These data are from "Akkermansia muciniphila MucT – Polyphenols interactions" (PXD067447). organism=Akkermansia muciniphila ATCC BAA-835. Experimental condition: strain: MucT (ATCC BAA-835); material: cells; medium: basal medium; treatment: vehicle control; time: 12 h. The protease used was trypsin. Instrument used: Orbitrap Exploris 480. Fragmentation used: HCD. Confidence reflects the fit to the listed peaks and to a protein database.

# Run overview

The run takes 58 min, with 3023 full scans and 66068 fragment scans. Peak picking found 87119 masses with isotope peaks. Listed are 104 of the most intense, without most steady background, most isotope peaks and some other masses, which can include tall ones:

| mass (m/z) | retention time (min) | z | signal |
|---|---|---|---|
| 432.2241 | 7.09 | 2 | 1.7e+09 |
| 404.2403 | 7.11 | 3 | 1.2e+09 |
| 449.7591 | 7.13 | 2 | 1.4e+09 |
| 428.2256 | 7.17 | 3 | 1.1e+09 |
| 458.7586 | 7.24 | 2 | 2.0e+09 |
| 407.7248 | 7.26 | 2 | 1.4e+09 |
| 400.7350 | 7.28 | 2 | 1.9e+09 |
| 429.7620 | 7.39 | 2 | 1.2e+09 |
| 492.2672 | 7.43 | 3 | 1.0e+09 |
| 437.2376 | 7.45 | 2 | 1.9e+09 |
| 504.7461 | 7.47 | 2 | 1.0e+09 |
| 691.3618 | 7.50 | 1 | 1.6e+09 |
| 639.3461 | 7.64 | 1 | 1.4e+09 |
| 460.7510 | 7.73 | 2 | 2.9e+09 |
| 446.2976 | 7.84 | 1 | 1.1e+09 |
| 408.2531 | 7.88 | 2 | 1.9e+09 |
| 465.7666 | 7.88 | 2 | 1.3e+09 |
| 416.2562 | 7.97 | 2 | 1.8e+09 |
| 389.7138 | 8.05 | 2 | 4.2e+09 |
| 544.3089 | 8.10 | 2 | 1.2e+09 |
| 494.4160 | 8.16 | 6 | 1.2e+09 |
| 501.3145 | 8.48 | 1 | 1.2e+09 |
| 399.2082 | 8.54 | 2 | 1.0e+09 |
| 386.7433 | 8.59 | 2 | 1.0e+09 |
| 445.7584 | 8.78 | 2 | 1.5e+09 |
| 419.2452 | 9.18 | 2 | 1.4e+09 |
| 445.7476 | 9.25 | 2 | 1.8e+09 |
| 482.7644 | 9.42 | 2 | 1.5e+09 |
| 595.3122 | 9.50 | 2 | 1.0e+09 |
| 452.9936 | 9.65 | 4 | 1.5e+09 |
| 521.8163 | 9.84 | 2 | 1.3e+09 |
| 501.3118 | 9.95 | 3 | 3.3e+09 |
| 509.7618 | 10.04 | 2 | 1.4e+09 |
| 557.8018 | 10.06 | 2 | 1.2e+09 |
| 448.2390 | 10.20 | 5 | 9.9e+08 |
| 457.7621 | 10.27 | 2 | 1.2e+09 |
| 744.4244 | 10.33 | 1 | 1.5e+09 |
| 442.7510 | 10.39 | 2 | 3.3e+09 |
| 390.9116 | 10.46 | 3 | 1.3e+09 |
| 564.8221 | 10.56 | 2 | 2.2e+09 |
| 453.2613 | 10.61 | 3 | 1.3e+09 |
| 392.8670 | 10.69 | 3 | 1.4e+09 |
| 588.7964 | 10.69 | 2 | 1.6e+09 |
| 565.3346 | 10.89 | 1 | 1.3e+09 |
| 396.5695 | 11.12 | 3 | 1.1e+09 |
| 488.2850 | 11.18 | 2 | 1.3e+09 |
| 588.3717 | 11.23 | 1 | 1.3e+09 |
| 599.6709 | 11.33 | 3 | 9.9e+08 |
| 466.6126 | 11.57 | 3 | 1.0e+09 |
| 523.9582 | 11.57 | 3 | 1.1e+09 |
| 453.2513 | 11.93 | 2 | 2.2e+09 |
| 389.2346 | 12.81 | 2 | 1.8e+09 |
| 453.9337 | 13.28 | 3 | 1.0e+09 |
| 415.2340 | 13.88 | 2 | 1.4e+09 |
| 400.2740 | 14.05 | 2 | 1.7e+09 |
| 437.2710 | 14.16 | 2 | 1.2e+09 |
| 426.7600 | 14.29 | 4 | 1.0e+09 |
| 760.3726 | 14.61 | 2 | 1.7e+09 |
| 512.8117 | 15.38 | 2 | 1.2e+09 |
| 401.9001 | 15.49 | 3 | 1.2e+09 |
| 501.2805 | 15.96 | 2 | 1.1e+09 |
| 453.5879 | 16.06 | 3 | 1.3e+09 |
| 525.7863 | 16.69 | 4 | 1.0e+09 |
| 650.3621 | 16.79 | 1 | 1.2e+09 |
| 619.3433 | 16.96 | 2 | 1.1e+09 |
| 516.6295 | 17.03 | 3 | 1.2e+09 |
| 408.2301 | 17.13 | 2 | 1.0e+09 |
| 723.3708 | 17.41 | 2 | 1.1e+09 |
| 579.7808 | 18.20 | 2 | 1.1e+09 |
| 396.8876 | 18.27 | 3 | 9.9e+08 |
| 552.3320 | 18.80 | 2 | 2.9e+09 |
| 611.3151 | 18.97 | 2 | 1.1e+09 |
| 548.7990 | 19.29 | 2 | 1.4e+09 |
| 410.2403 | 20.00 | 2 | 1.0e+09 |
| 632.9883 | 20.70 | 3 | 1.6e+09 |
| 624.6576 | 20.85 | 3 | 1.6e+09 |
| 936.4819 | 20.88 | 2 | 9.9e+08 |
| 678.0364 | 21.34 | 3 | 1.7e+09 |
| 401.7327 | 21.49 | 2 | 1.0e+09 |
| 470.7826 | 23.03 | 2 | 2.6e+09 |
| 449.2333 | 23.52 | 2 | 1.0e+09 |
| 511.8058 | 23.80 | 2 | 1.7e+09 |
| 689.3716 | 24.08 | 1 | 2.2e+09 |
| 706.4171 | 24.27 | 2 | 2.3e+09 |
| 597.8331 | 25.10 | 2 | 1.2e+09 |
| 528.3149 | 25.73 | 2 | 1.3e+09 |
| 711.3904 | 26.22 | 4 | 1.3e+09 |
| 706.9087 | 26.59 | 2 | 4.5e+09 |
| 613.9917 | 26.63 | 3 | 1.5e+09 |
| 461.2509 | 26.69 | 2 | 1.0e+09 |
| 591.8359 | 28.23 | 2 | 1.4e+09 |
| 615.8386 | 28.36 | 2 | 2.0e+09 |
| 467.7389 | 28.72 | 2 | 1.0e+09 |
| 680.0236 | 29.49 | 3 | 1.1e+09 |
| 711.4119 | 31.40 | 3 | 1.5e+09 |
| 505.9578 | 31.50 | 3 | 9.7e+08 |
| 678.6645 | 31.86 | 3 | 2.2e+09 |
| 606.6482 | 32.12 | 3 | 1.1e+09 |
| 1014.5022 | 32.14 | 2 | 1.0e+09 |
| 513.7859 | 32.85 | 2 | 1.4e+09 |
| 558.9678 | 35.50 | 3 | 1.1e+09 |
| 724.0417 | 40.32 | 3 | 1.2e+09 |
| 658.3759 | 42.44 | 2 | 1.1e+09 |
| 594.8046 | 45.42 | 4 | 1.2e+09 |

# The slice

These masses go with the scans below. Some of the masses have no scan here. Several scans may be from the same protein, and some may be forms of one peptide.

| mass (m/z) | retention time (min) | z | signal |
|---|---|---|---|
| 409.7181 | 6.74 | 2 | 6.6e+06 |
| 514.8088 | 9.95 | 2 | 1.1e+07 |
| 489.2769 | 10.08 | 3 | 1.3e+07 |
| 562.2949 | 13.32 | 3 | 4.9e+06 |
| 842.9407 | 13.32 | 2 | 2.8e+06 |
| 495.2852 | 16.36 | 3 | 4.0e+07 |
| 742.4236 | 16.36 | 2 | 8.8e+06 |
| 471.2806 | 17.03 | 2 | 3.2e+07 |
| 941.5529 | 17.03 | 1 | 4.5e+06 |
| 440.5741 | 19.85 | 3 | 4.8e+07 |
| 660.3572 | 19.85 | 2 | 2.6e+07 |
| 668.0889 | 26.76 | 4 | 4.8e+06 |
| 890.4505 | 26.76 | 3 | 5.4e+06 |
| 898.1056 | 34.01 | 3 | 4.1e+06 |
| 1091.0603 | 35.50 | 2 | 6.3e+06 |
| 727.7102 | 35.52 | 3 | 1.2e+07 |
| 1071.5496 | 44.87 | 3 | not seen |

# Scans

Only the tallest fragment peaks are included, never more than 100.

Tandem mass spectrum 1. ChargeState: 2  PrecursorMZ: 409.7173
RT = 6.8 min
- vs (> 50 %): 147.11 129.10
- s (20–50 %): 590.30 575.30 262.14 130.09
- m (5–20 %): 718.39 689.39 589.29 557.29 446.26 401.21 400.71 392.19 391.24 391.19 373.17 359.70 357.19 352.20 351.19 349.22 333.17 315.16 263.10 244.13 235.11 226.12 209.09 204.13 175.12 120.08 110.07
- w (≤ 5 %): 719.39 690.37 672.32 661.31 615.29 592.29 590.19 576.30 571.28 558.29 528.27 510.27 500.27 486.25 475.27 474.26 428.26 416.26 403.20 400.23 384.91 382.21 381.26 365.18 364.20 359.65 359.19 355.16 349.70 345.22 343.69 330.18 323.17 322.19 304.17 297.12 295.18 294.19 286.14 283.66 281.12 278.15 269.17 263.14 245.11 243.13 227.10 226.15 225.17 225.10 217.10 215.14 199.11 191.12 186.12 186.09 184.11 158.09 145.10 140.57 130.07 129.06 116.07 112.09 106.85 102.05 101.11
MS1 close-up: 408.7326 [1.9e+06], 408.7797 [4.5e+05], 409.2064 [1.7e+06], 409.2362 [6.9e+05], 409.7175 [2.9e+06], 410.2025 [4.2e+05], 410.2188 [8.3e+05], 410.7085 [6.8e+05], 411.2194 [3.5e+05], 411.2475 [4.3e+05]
Fragment assignments: 147.11 [y1 +K], 204.13 [y2 +G], 333.17 [y3 +E], 446.26 [y4 +L], 575.30 [y5 +E], 352.20 [y6^2 +K], 244.13 [b2 +DK], 373.17 [b3 +E], 486.25 [b4 +L], 615.29 [b5 +E], 672.32 [b6 +G], 129.10 [y1-H2O], 130.09 [y1-NH3], 186.12 [y2-H2O], 315.16 [y3-H2O], 428.26 [y4-H2O], 557.29 [y5-H2O], 343.69 [y6-NH3^2], 226.12 [b2-H2O], 227.10 [b2-NH3], 355.16 [b3-H2O], 400.71 [precursor-H2O^2], 401.21 [precursor-NH3^2], 500.27 [internal KELE], 101.11 [imm. K], 102.05 [imm. E]
Best candidate: DKELEGK (prob. 0.99)
From: PDZ domain-containing protein (Amuc_2107, B2UPN8)

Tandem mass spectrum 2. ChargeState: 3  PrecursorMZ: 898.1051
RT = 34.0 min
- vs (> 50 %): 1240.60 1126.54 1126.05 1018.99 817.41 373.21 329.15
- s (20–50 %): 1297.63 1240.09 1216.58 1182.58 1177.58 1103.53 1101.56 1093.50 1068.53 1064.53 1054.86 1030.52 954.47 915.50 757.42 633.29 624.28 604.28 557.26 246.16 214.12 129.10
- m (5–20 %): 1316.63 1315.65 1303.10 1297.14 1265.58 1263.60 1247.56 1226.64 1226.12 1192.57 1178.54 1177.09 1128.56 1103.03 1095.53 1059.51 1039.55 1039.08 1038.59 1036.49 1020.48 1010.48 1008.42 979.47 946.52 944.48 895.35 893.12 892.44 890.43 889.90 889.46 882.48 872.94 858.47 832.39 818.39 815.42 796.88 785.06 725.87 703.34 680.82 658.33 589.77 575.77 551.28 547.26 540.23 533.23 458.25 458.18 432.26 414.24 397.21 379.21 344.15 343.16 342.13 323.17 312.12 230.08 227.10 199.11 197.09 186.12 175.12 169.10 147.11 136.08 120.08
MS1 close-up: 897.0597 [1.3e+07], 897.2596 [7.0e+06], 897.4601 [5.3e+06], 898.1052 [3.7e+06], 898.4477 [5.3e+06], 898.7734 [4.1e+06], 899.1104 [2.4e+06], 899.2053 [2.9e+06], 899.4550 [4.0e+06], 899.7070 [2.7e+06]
Fragment assignments: 147.11 [y1 +K], 373.21 [y3 +PE], 547.26 [y4 +C(+71.04)], 604.28 [y5 +G], 703.34 [y6 +V], 832.39 [y7 +E], 979.47 [y8 +F], 1036.49 [y9 +G], 1093.50 [y10 +G], 1192.57 [y11 +V], 1263.60 [y12 +A], 815.42 [y15^2 +RPI], 872.94 [y16^2 +D], 954.47 [y17^2 +Y], 1018.99 [y18^2 +E], 1068.53 [y19^2 +V], 1126.05 [y20^2 +D], 1182.58 [y21^2 +L], 1240.09 [y22^2 +D], 1297.14 [y23^2 +N], 214.12 [b2 +VN], 329.15 [b3 +D], 557.26 [b5 +LD], 1316.63 [b11], 129.10 [y1-H2O], 1010.48 [y18-NH3^2], 1059.51 [y19-H2O^2], 197.09 [b2-NH3], 312.12 [b3-NH3], 540.23 [b5-NH3], 1064.53 [b20-H2O^2], 186.12 [a2], 892.44 [precursor-NH3^3], 343.16 [internal NDL], 344.15 [internal DLD], 120.08 [imm. F], 136.08 [imm. Y], 1126.54 [y20^2 13C], 1240.60 [y22^2 13C]
Best candidate: VNDLDVEYDRPIAVGGFEVGC(+71.04)PEK (prob. 0.75)
From: PDZ domain-containing protein (Amuc_2107, B2UPN8), if the peptide is right

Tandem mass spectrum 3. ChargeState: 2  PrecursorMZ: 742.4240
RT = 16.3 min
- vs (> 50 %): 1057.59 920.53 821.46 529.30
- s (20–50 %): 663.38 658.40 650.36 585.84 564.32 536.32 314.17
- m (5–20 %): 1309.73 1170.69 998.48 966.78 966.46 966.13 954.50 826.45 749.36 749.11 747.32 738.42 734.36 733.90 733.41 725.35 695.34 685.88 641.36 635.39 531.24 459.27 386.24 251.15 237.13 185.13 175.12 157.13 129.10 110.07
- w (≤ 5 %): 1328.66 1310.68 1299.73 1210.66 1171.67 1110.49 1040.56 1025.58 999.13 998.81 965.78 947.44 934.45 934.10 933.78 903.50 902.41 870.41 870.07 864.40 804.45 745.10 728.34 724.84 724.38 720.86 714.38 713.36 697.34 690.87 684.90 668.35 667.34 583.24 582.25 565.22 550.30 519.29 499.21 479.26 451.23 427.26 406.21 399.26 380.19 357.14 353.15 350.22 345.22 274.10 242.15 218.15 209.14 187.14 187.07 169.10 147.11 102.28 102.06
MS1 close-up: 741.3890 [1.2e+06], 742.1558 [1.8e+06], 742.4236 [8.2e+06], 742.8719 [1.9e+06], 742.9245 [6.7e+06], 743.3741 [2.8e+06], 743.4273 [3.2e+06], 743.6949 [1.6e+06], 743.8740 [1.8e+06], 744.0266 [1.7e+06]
Fragment assignments: 175.12 [y1 +R], 345.22 [y3 +AV], 459.27 [y4 +N], 658.40 [y6 +KA], 821.46 [y7 +Y], 920.53 [y8 +V], 1057.59 [y9 +H], 529.30 [y9^2], 1170.69 [y10 +L], 585.84 [y10^2], 1299.73 [y11 +E], 650.36 [y11^2], 685.88 [y12^2 +A], 185.13 [b2 +LA], 314.17 [b3 +E], 427.26 [b4 +L], 564.32 [b5 +H], 663.38 [b6 +V], 826.45 [b7 +Y], 1025.58 [b9 +KA], 1210.66 [b11 +NA], 1309.73 [b12 +V], 903.50 [y8-NH3], 1040.56 [y9-NH3], 157.13 [a2], 399.26 [a4], 536.32 [a5], 635.39 [a6], 733.41 [precursor-H2O^2], 209.14 [internal HV-CO], 237.13 [internal HV], 251.15 [internal LH], 350.22 [internal LHV], 380.19 [internal ELH], 451.23 [internal AELH], 479.26 [internal ELHV], 102.06 [imm. E], 110.07 [imm. H]
Best candidate: LAELHVYKANAVR (prob. 0.99)
From: PDZ domain-containing protein (Amuc_2107, B2UPN8)

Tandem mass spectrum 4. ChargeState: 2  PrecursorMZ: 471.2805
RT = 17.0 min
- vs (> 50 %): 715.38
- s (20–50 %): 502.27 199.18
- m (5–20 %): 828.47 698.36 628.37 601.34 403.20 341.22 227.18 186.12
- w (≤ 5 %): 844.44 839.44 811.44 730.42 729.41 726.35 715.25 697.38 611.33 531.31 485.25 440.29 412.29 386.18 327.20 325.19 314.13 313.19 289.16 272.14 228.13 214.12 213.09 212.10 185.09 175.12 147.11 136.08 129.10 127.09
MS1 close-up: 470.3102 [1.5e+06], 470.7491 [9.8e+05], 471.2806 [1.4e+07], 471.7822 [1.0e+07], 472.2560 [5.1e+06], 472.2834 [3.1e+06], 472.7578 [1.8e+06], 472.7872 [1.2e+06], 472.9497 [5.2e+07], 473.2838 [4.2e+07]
Fragment assignments: 175.12 [y1 +R], 289.16 [y2 +N], 403.20 [y3 +N], 502.27 [y4 +V], 601.34 [y5 +V], 715.38 [y6 +N], 828.47 [y7 +I], 227.18 [b2 +LI], 341.22 [b3 +N], 440.29 [b4 +V], 272.14 [y2-NH3], 386.18 [y3-NH3], 485.25 [y4-NH3], 698.36 [y6-NH3], 811.44 [y7-NH3], 199.18 [a2], 412.29 [a4], 186.12 [internal NV-CO], 214.12 [internal NV], 228.13 [internal IN], 313.19 [internal NVV], 327.20 [internal INV]
Best candidate: LINVVNNR (prob. 0.99)
From: PDZ domain-containing protein (Amuc_2107, B2UPN8)

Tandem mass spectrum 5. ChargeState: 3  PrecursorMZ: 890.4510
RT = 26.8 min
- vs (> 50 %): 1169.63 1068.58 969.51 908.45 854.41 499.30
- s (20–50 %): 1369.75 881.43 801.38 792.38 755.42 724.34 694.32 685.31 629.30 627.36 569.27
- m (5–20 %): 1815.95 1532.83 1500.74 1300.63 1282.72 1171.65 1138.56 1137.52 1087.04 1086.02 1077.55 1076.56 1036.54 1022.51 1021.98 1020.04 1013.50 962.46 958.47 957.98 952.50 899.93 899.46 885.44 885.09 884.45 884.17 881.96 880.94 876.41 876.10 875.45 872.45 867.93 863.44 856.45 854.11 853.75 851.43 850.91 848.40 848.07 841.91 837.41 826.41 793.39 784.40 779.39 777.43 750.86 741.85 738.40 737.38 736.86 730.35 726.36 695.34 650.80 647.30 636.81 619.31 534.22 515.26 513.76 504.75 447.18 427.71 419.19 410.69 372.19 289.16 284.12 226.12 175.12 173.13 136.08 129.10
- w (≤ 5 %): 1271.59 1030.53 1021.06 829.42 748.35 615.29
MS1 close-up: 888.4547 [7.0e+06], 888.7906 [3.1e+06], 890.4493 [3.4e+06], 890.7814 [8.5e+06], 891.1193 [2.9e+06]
Fragment assignments: 175.12 [y1 +R], 289.16 [y3 +GG], 499.30 [y5 +PL], 627.36 [y6 +Q], 755.42 [y7 +Q], 969.51 [y9 +DV], 1068.58 [y10 +V], 1169.63 [y11 +T], 1282.72 [y12 +L], 1369.75 [y13 +S], 1532.83 [y14 +Y], 1815.95 [y17 +PGE], 515.26 [b4], 629.30 [b5 +N], 726.36 [b6 +P], 854.41 [b7 +Q], 427.71 [b7^2], 504.75 [b9^2 +PG], 1137.52 [b10 +E], 569.27 [b10^2], 650.80 [b11^2 +Y], 694.32 [b12^2 +S], 750.86 [b13^2 +L], 801.38 [b14^2 +T], 850.91 [b15^2 +V], 908.45 [b16^2 +D], 957.98 [b17^2 +V], 1021.98 [b18^2 +Q], 1086.02 [b19^2 +Q], 738.40 [y7-NH3], 952.50 [y9-NH3], 851.43 [y16-NH3^2], 899.46 [y17-H2O^2], 419.19 [b7-NH3^2], 685.31 [b12-H2O^2], 741.85 [b13-H2O^2], 792.38 [b14-H2O^2], 841.91 [b15-H2O^2], 899.93 [b16-NH3^2], 826.41 [a7], 884.45 [precursor-H2O^3], 226.12 [internal PQ], 284.12 [internal PGE], 447.18 [internal PGEY], 534.22 [internal PGEYS], 647.30 [internal PGEYSL], 136.08 [imm. Y]
Best candidate: RKDDNPQPGEYSLTVDVQQPLGGR (prob. 0.99)
From: PDZ domain-containing protein (Amuc_2107, B2UPN8)

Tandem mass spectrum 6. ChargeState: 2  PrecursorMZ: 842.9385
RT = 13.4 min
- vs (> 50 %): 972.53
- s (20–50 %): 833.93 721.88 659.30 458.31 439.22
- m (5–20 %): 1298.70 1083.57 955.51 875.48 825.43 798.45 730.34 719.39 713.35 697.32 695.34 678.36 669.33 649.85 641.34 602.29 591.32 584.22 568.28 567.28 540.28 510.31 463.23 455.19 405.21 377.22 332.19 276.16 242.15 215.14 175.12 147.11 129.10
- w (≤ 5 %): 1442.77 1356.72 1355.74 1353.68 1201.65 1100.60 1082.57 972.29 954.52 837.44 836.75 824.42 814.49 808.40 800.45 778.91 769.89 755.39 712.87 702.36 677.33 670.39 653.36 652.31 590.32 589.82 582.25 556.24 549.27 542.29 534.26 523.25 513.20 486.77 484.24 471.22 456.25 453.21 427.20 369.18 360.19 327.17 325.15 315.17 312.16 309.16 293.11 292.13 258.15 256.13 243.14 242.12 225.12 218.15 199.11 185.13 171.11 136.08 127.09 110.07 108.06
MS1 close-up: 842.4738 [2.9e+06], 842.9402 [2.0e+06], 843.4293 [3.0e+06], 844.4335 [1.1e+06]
Fragment assignments: 147.11 [y1 +K], 218.15 [y2 +A], 332.19 [y3 +N], 463.23 [y4 +M], 591.32 [y5 +K], 719.39 [y6 +Q], 875.48 [y8 +GV], 972.53 [y9 +P], 486.77 [y9^2], 1100.60 [y10 +Q], 1201.65 [y11 +T], 1298.70 [y12 +P], 649.85 [y12^2], 678.36 [y13^2 +G], 1442.77 [y14 +S], 721.88 [y14^2], 243.14 [b2 +EL], 484.24 [b5 +SGP], 713.35 [b7 +TQ], 1353.68 [b13], 769.89 [b15^2 +NA], 129.10 [y1-H2O], 315.17 [y3-NH3], 702.36 [y6-NH3], 955.51 [y9-NH3], 1083.57 [y10-NH3], 542.29 [y10-NH3^2], 641.34 [y12-NH3^2], 712.87 [y14-H2O^2], 225.12 [b2-H2O], 312.16 [b3-H2O], 369.18 [b4-H2O], 567.28 [b6-H2O], 695.34 [b7-H2O], 215.14 [a2], 833.93 [precursor-H2O^2], 171.11 [internal PT-CO], 199.11 [internal PT], 242.12 [internal SGP], 256.13 [internal GPT], 258.15 [internal LSG], 309.16 [internal PTQ-H2O], 327.17 [internal PTQ], 510.31 [internal PGVQK]
Best candidate: ELSGPTQPGVQKMNAK (prob. 0.99)
From: PDZ domain-containing protein (Amuc_2107, B2UPN8)

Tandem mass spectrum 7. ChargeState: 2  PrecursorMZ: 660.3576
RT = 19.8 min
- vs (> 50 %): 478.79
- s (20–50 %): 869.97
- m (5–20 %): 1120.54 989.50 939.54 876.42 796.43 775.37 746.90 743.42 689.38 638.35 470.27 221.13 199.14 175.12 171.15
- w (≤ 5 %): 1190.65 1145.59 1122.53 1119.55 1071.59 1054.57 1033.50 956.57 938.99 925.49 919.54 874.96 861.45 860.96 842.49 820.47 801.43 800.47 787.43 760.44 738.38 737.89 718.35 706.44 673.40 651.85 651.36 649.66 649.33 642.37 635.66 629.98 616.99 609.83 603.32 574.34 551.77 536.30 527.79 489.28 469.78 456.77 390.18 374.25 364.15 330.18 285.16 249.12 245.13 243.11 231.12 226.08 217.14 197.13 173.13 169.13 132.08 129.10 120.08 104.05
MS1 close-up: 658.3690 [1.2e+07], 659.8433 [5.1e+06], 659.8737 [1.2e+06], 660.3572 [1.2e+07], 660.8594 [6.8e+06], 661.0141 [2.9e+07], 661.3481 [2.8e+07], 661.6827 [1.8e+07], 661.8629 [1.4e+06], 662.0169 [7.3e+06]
Fragment assignments: 175.12 [y1 +R], 760.44 [y6], 956.57 [y8 +PV], 478.79 [y8^2], 1071.59 [y9 +D], 536.30 [y9^2], 609.83 [y10^2 +F], 249.12 [b2 +TF], 364.15 [b3 +D], 876.42 [b8], 1145.59 [b10 +RL], 642.37 [y5-NH3], 743.42 [y6-NH3], 842.49 [y7-NH3], 939.54 [y8-NH3], 469.78 [y8-H2O^2], 470.27 [y8-NH3^2], 1054.57 [y9-NH3], 527.79 [y9-NH3^2], 231.12 [b2-H2O], 221.13 [a2], 651.36 [precursor-H2O^2], 169.13 [internal PV-CO], 197.13 [internal PV], 120.08 [imm. F], 651.85 [precursor-H2O^2 13C]
Best candidate: TFDPVTTNRLR (prob. 0.99)
From: PDZ domain-containing protein (Amuc_2107, B2UPN8)

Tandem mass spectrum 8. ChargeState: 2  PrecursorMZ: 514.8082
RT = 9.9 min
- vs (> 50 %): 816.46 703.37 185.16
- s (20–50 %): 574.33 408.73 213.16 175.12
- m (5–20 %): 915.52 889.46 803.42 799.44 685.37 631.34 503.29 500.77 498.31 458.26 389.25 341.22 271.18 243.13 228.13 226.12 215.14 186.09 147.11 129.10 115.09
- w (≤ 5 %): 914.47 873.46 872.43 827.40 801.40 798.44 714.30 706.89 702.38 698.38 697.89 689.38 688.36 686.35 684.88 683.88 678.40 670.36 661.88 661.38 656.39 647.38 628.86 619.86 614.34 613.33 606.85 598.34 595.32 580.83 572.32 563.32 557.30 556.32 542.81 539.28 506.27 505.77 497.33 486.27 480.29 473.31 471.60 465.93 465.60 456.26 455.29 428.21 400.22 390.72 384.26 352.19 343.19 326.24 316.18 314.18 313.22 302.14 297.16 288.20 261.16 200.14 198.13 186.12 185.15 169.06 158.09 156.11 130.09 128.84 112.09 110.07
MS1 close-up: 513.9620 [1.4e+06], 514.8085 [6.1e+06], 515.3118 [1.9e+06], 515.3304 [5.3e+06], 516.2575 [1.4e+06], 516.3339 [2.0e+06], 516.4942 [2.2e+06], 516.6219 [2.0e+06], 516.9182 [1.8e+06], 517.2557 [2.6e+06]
Fragment assignments: 147.11 [y1 +K], 261.16 [y3 +GG], 389.25 [y4 +K], 503.29 [y5 +N], 574.33 [y6 +A], 703.37 [y7 +E], 352.19 [y7^2], 816.46 [y8 +I], 408.73 [y8^2], 915.52 [y9 +V], 458.26 [y9^2], 213.16 [b2 +LV], 326.24 [b3 +I], 455.29 [b4 +E], 129.10 [y1-H2O], 130.09 [y1-NH3], 186.12 [y2-H2O], 486.27 [y5-NH3], 685.37 [y7-H2O], 686.35 [y7-NH3], 343.19 [y7-H2O^2], 798.44 [y8-H2O], 799.44 [y8-NH3], 400.22 [y8-NH3^2], 185.16 [a2], 158.09 [internal AN-CO], 186.09 [internal AN], 215.14 [internal IE-CO], 243.13 [internal IE], 428.21 [internal IEAN]
Best candidate: LVIEANKGGK (prob. 0.99)
From: PDZ domain-containing protein (Amuc_2107, B2UPN8)

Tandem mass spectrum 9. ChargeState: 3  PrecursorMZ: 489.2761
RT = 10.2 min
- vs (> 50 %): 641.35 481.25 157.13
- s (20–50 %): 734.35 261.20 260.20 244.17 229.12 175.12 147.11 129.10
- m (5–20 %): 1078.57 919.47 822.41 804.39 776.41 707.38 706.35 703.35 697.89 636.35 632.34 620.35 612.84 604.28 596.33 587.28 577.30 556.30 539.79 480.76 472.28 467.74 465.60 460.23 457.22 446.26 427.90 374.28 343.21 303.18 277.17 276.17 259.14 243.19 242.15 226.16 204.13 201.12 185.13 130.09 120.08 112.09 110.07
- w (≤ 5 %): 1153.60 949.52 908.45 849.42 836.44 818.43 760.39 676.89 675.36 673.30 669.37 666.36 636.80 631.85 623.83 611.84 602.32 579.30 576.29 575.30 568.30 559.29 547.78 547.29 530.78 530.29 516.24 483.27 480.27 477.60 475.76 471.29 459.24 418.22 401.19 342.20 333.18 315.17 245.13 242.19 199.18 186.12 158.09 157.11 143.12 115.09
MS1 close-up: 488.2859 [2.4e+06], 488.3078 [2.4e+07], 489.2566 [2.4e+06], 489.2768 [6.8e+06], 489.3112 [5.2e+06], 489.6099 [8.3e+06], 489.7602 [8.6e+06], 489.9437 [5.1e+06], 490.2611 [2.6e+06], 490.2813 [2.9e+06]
Relative to scan 1, this peptide measures about 647.39 Da heavier. The peaks in common include scan 1's y1, y2, y3, y4 and y5.
Fragment assignments: 147.11 [y1 +K], 204.13 [y2 +G], 333.18 [y3 +E], 446.26 [y4 +L], 575.30 [y5 +E], 818.43 [y7 +DK], 556.30 [y9^2 +HR], 612.84 [y10^2 +L], 641.35 [y11^2 +G], 427.90 [y11^3], 697.89 [y12^2 +L], 465.60 [y12^3], 185.13 [b2 +AL], 242.15 [b3 +G], 631.85 [b11^2], 129.10 [y1-H2O], 130.09 [y1-NH3], 186.12 [y2-H2O], 315.17 [y3-H2O], 547.29 [y9-H2O^2], 547.78 [y9-NH3^2], 632.34 [y11-H2O^2], 157.13 [a2], 110.07 [imm. H], 112.09 [imm. R-NH3]
Best candidate: ALGLHRDKELEGK (prob. 0.99)
From: PDZ domain-containing protein (Amuc_2107, B2UPN8)

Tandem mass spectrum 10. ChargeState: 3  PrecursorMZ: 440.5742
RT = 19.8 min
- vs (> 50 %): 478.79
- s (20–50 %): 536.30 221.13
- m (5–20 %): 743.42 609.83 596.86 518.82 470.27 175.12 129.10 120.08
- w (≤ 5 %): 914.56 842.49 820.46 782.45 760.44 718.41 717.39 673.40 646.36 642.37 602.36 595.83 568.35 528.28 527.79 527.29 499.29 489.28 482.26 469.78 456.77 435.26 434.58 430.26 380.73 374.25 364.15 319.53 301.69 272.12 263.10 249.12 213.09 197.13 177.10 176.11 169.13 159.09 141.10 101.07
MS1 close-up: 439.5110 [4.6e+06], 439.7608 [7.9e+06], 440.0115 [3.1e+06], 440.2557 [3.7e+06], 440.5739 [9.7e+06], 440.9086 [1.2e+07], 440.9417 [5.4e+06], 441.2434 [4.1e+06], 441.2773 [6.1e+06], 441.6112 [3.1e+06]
Same neutral mass as scan 7, at another charge and at about the same time. Shared peaks include scan 7's b2, b3, y1, y6, y8^2, y9^2 and y10^2.
Fragment assignments: 175.12 [y1 +R], 760.44 [y6], 380.73 [y6^2], 430.26 [y7^2 +V], 478.79 [y8^2 +P], 319.53 [y8^3], 536.30 [y9^2 +D], 609.83 [y10^2 +F], 249.12 [b2 +TF], 364.15 [b3 +D], 642.37 [y5-NH3], 743.42 [y6-NH3], 469.78 [y8-H2O^2], 470.27 [y8-NH3^2], 527.29 [y9-H2O^2], 527.79 [y9-NH3^2], 221.13 [a2], 169.13 [internal PV-CO], 197.13 [internal PV], 213.09 [internal DP], 263.10 [internal FD], 120.08 [imm. F]
Best candidate: TFDPVTTNRLR (prob. 0.99)
From: PDZ domain-containing protein (Amuc_2107, B2UPN8)

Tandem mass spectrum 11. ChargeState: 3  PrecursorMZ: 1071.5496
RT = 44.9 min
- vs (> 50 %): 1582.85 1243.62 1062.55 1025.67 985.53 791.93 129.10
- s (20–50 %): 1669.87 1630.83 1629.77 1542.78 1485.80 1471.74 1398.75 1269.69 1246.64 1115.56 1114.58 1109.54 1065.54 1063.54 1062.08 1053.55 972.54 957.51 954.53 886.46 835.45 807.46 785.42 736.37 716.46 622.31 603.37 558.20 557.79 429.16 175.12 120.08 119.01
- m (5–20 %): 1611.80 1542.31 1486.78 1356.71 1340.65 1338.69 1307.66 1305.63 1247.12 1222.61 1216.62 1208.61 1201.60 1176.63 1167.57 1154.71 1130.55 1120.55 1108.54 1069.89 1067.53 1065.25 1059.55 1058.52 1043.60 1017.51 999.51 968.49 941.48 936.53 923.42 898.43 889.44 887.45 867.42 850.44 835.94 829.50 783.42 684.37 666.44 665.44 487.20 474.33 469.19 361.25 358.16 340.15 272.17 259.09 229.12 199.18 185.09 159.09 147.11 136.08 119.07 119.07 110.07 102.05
Fragment assignments: 147.11 [y1 +K], 361.25 [y3 +TL], 474.33 [y4 +L], 603.37 [y5 +E], 716.46 [y6 +L], 1025.67 [y9 +PLV], 1154.71 [y10 +E], 1398.75 [y12 +ED], 1485.80 [y13 +S], 1582.85 [y14 +P], 791.93 [y14^2], 1669.87 [y15 +S], 835.45 [y15^2], 684.37 [b6], 785.42 [b7 +T], 886.46 [b8 +T], 985.53 [b9 +V], 1114.58 [b10 +E], 557.79 [b10^2], 1243.62 [b11 +E], 622.31 [b11^2], 1356.71 [b12 +L], 1471.74 [b13 +D], 736.37 [b13^2], 1542.78 [b14 +A], 1629.77 [b15 +S], 129.10 [y1-H2O], 783.42 [y14-NH3^2], 968.49 [b9-NH3], 1338.69 [b12-H2O], 1611.80 [b15-H2O], 898.43 [b17-H2O^2], 199.18 [a2], 1065.54 [precursor-NH3^3], 185.09 [internal SP], 229.12 [internal LD], 259.09 [internal EE], 340.15 [internal VEE-H2O], 358.16 [internal VEE], 429.16 [internal PSED], 487.20 [internal EELD], 558.20 [internal PSEDE], 102.05 [imm. E]
Best candidate: LLDRDATTVEELDASPSEDEPLVLELTLK selected as M+1 (prob. 0.90)
From: PDZ domain-containing protein (Amuc_2107, B2UPN8)

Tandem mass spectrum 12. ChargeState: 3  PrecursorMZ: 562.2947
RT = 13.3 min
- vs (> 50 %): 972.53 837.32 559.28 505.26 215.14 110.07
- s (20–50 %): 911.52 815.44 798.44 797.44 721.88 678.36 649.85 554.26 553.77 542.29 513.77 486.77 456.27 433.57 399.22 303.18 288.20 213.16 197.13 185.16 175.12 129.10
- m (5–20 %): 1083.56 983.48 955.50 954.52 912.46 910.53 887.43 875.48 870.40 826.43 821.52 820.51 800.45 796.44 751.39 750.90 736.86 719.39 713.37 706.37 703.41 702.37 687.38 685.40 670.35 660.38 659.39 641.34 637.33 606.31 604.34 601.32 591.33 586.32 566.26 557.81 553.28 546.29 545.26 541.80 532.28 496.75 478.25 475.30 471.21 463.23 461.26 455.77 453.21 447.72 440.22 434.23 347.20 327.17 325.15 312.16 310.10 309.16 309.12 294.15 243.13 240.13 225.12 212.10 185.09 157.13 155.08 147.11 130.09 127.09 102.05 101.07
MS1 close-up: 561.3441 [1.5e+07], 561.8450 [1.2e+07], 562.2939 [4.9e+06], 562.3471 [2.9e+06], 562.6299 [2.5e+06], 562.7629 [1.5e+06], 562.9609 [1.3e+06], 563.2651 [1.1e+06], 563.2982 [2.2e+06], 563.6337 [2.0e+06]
Same neutral mass as scan 6, in a different charge state and at about the same time. The peaks in common include that scan's y5, y6, y8, y9, y9^2, y12^2, y13^2 and y14^2.
Fragment assignments: 147.11 [y1 +K], 463.23 [y4 +MNA], 591.33 [y5 +K], 719.39 [y6 +Q], 875.48 [y8 +GV], 972.53 [y9 +P], 486.77 [y9^2], 601.32 [y11^2 +TQ], 649.85 [y12^2 +P], 678.36 [y13^2 +G], 721.88 [y14^2 +S], 243.13 [b2 +EL], 129.10 [y1-H2O], 130.09 [y1-NH3], 955.50 [y9-NH3], 478.25 [y9-NH3^2], 1083.56 [y10-NH3], 542.29 [y10-NH3^2], 641.34 [y12-NH3^2], 713.37 [y14-NH3^2], 225.12 [b2-H2O], 312.16 [b3-H2O], 102.05 [a1], 215.14 [a2], 309.16 [internal PTQ-H2O], 327.17 [internal PTQ], 101.07 [imm. Q]
Best candidate: ELSGPTQPGVQKMNAK (prob. 0.99)
From: PDZ domain-containing protein (Amuc_2107, B2UPN8)

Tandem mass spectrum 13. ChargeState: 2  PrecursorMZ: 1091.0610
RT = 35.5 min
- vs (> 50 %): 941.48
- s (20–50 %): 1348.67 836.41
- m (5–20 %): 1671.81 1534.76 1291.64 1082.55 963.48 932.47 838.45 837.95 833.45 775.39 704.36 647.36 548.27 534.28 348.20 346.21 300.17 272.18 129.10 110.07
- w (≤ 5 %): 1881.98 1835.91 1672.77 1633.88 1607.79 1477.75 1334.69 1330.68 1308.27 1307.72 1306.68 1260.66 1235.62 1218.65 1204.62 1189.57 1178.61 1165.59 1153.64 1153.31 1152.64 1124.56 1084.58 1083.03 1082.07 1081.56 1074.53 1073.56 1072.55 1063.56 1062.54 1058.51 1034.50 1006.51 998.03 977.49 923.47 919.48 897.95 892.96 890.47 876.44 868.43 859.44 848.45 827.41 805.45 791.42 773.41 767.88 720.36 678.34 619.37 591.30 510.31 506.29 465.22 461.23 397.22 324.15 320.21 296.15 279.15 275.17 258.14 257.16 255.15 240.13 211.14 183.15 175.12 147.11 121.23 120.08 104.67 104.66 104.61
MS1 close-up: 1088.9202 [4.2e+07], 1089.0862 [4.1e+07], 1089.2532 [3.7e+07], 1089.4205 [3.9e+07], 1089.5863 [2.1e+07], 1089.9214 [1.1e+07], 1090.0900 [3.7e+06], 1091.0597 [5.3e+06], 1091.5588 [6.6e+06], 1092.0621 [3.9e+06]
Fragment assignments: 147.11 [y1 +K], 275.17 [y2 +Q], 346.21 [y3 +A], 461.23 [y4 +D], 548.27 [y5 +S], 704.36 [y7 +GV], 775.39 [y8 +A], 876.44 [y9 +T], 963.48 [y10 +S], 1034.50 [y11 +A], 1204.62 [y13 +LG], 1291.64 [y14 +S], 1348.67 [y15 +G], 1671.81 [y17 +HW], 836.41 [y17^2], 892.96 [y18^2 +I], 941.48 [y19^2 +P], 998.03 [y20^2 +I], 300.17 [b2 +WI], 397.22 [b3 +P], 510.31 [b4 +I], 647.36 [b5 +H], 833.45 [b6 +W], 890.47 [b7 +G], 977.49 [b8 +S], 1218.65 [b11 +LGA], 1477.75 [b14 +STA], 767.88 [b15^2 +G], 1835.91 [b18 +VSD], 129.10 [y1-H2O], 257.16 [y2-H2O], 258.14 [y2-NH3], 827.41 [y17-H2O^2], 932.47 [y19-H2O^2], 272.18 [a2], 619.37 [a5], 1082.55 [precursor-NH3^2], 183.15 [internal IP-CO], 211.14 [internal IP], 296.15 [internal HW-CO], 324.15 [internal HW], 348.20 [internal PIH], 534.28 [internal PIHW], 591.30 [internal PIHWG], 678.34 [internal PIHWGS], 110.07 [imm. H]
Best candidate: WIPIHWGSLGASTAGVSDAQK (prob. 0.99)
From: PDZ domain-containing protein (Amuc_2107, B2UPN8)

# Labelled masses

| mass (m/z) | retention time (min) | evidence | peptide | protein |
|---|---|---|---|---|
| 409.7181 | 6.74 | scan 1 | DKELEGK | PDZ domain-containing protein (B2UPN8) |
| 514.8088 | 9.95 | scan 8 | LVIEANKGGK | PDZ domain-containing protein (B2UPN8) |
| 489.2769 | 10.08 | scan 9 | ALGLHRDKELEGK | PDZ domain-containing protein (B2UPN8) |
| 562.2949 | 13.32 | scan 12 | ELSGPTQPGVQKMNAK | PDZ domain-containing protein (B2UPN8) |
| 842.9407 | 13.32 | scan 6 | ELSGPTQPGVQKMNAK | PDZ domain-containing protein (B2UPN8) |
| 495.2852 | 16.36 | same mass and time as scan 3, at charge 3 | LAELHVYKANAVR | PDZ domain-containing protein (B2UPN8) |
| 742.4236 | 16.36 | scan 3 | LAELHVYKANAVR | PDZ domain-containing protein (B2UPN8) |
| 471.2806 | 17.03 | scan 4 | LINVVNNR | PDZ domain-containing protein (B2UPN8) |
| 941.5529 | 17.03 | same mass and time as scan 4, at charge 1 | LINVVNNR | PDZ domain-containing protein (B2UPN8) |
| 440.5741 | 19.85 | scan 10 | TFDPVTTNRLR | PDZ domain-containing protein (B2UPN8) |
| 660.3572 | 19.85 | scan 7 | TFDPVTTNRLR | PDZ domain-containing protein (B2UPN8) |
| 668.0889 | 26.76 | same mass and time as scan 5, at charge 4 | RKDDNPQPGEYSLTVDVQQPLGGR | PDZ domain-containing protein (B2UPN8) |
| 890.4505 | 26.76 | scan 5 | RKDDNPQPGEYSLTVDVQQPLGGR | PDZ domain-containing protein (B2UPN8) |
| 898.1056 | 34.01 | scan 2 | VNDLDVEYDRPIAVGGFEVGC(+71.04)PEK (uncertain) | PDZ domain-containing protein (B2UPN8), if the peptide is right |
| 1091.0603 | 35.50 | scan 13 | WIPIHWGSLGASTAGVSDAQK | PDZ domain-containing protein (B2UPN8) |
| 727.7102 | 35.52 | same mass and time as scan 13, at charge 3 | WIPIHWGSLGASTAGVSDAQK | PDZ domain-containing protein (B2UPN8) |
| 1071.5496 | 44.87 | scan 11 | LLDRDATTVEELDASPSEDEPLVLELTLK selected as M+1 | PDZ domain-containing protein (B2UPN8) |

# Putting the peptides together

- Scans 1, 3, 4, 5, 6, 7, 8, 9, 10, 11, 12 and 13: 10 peptides of PDZ domain-containing protein (Amuc_2107, B2UPN8). These scans cover residues 1025-1032, 1071-1107, 1154-1169, 1315-1343, 1362-1392, 1418-1428 and 1440-1452 of its 1458 residues. Scan 2 may belong here too.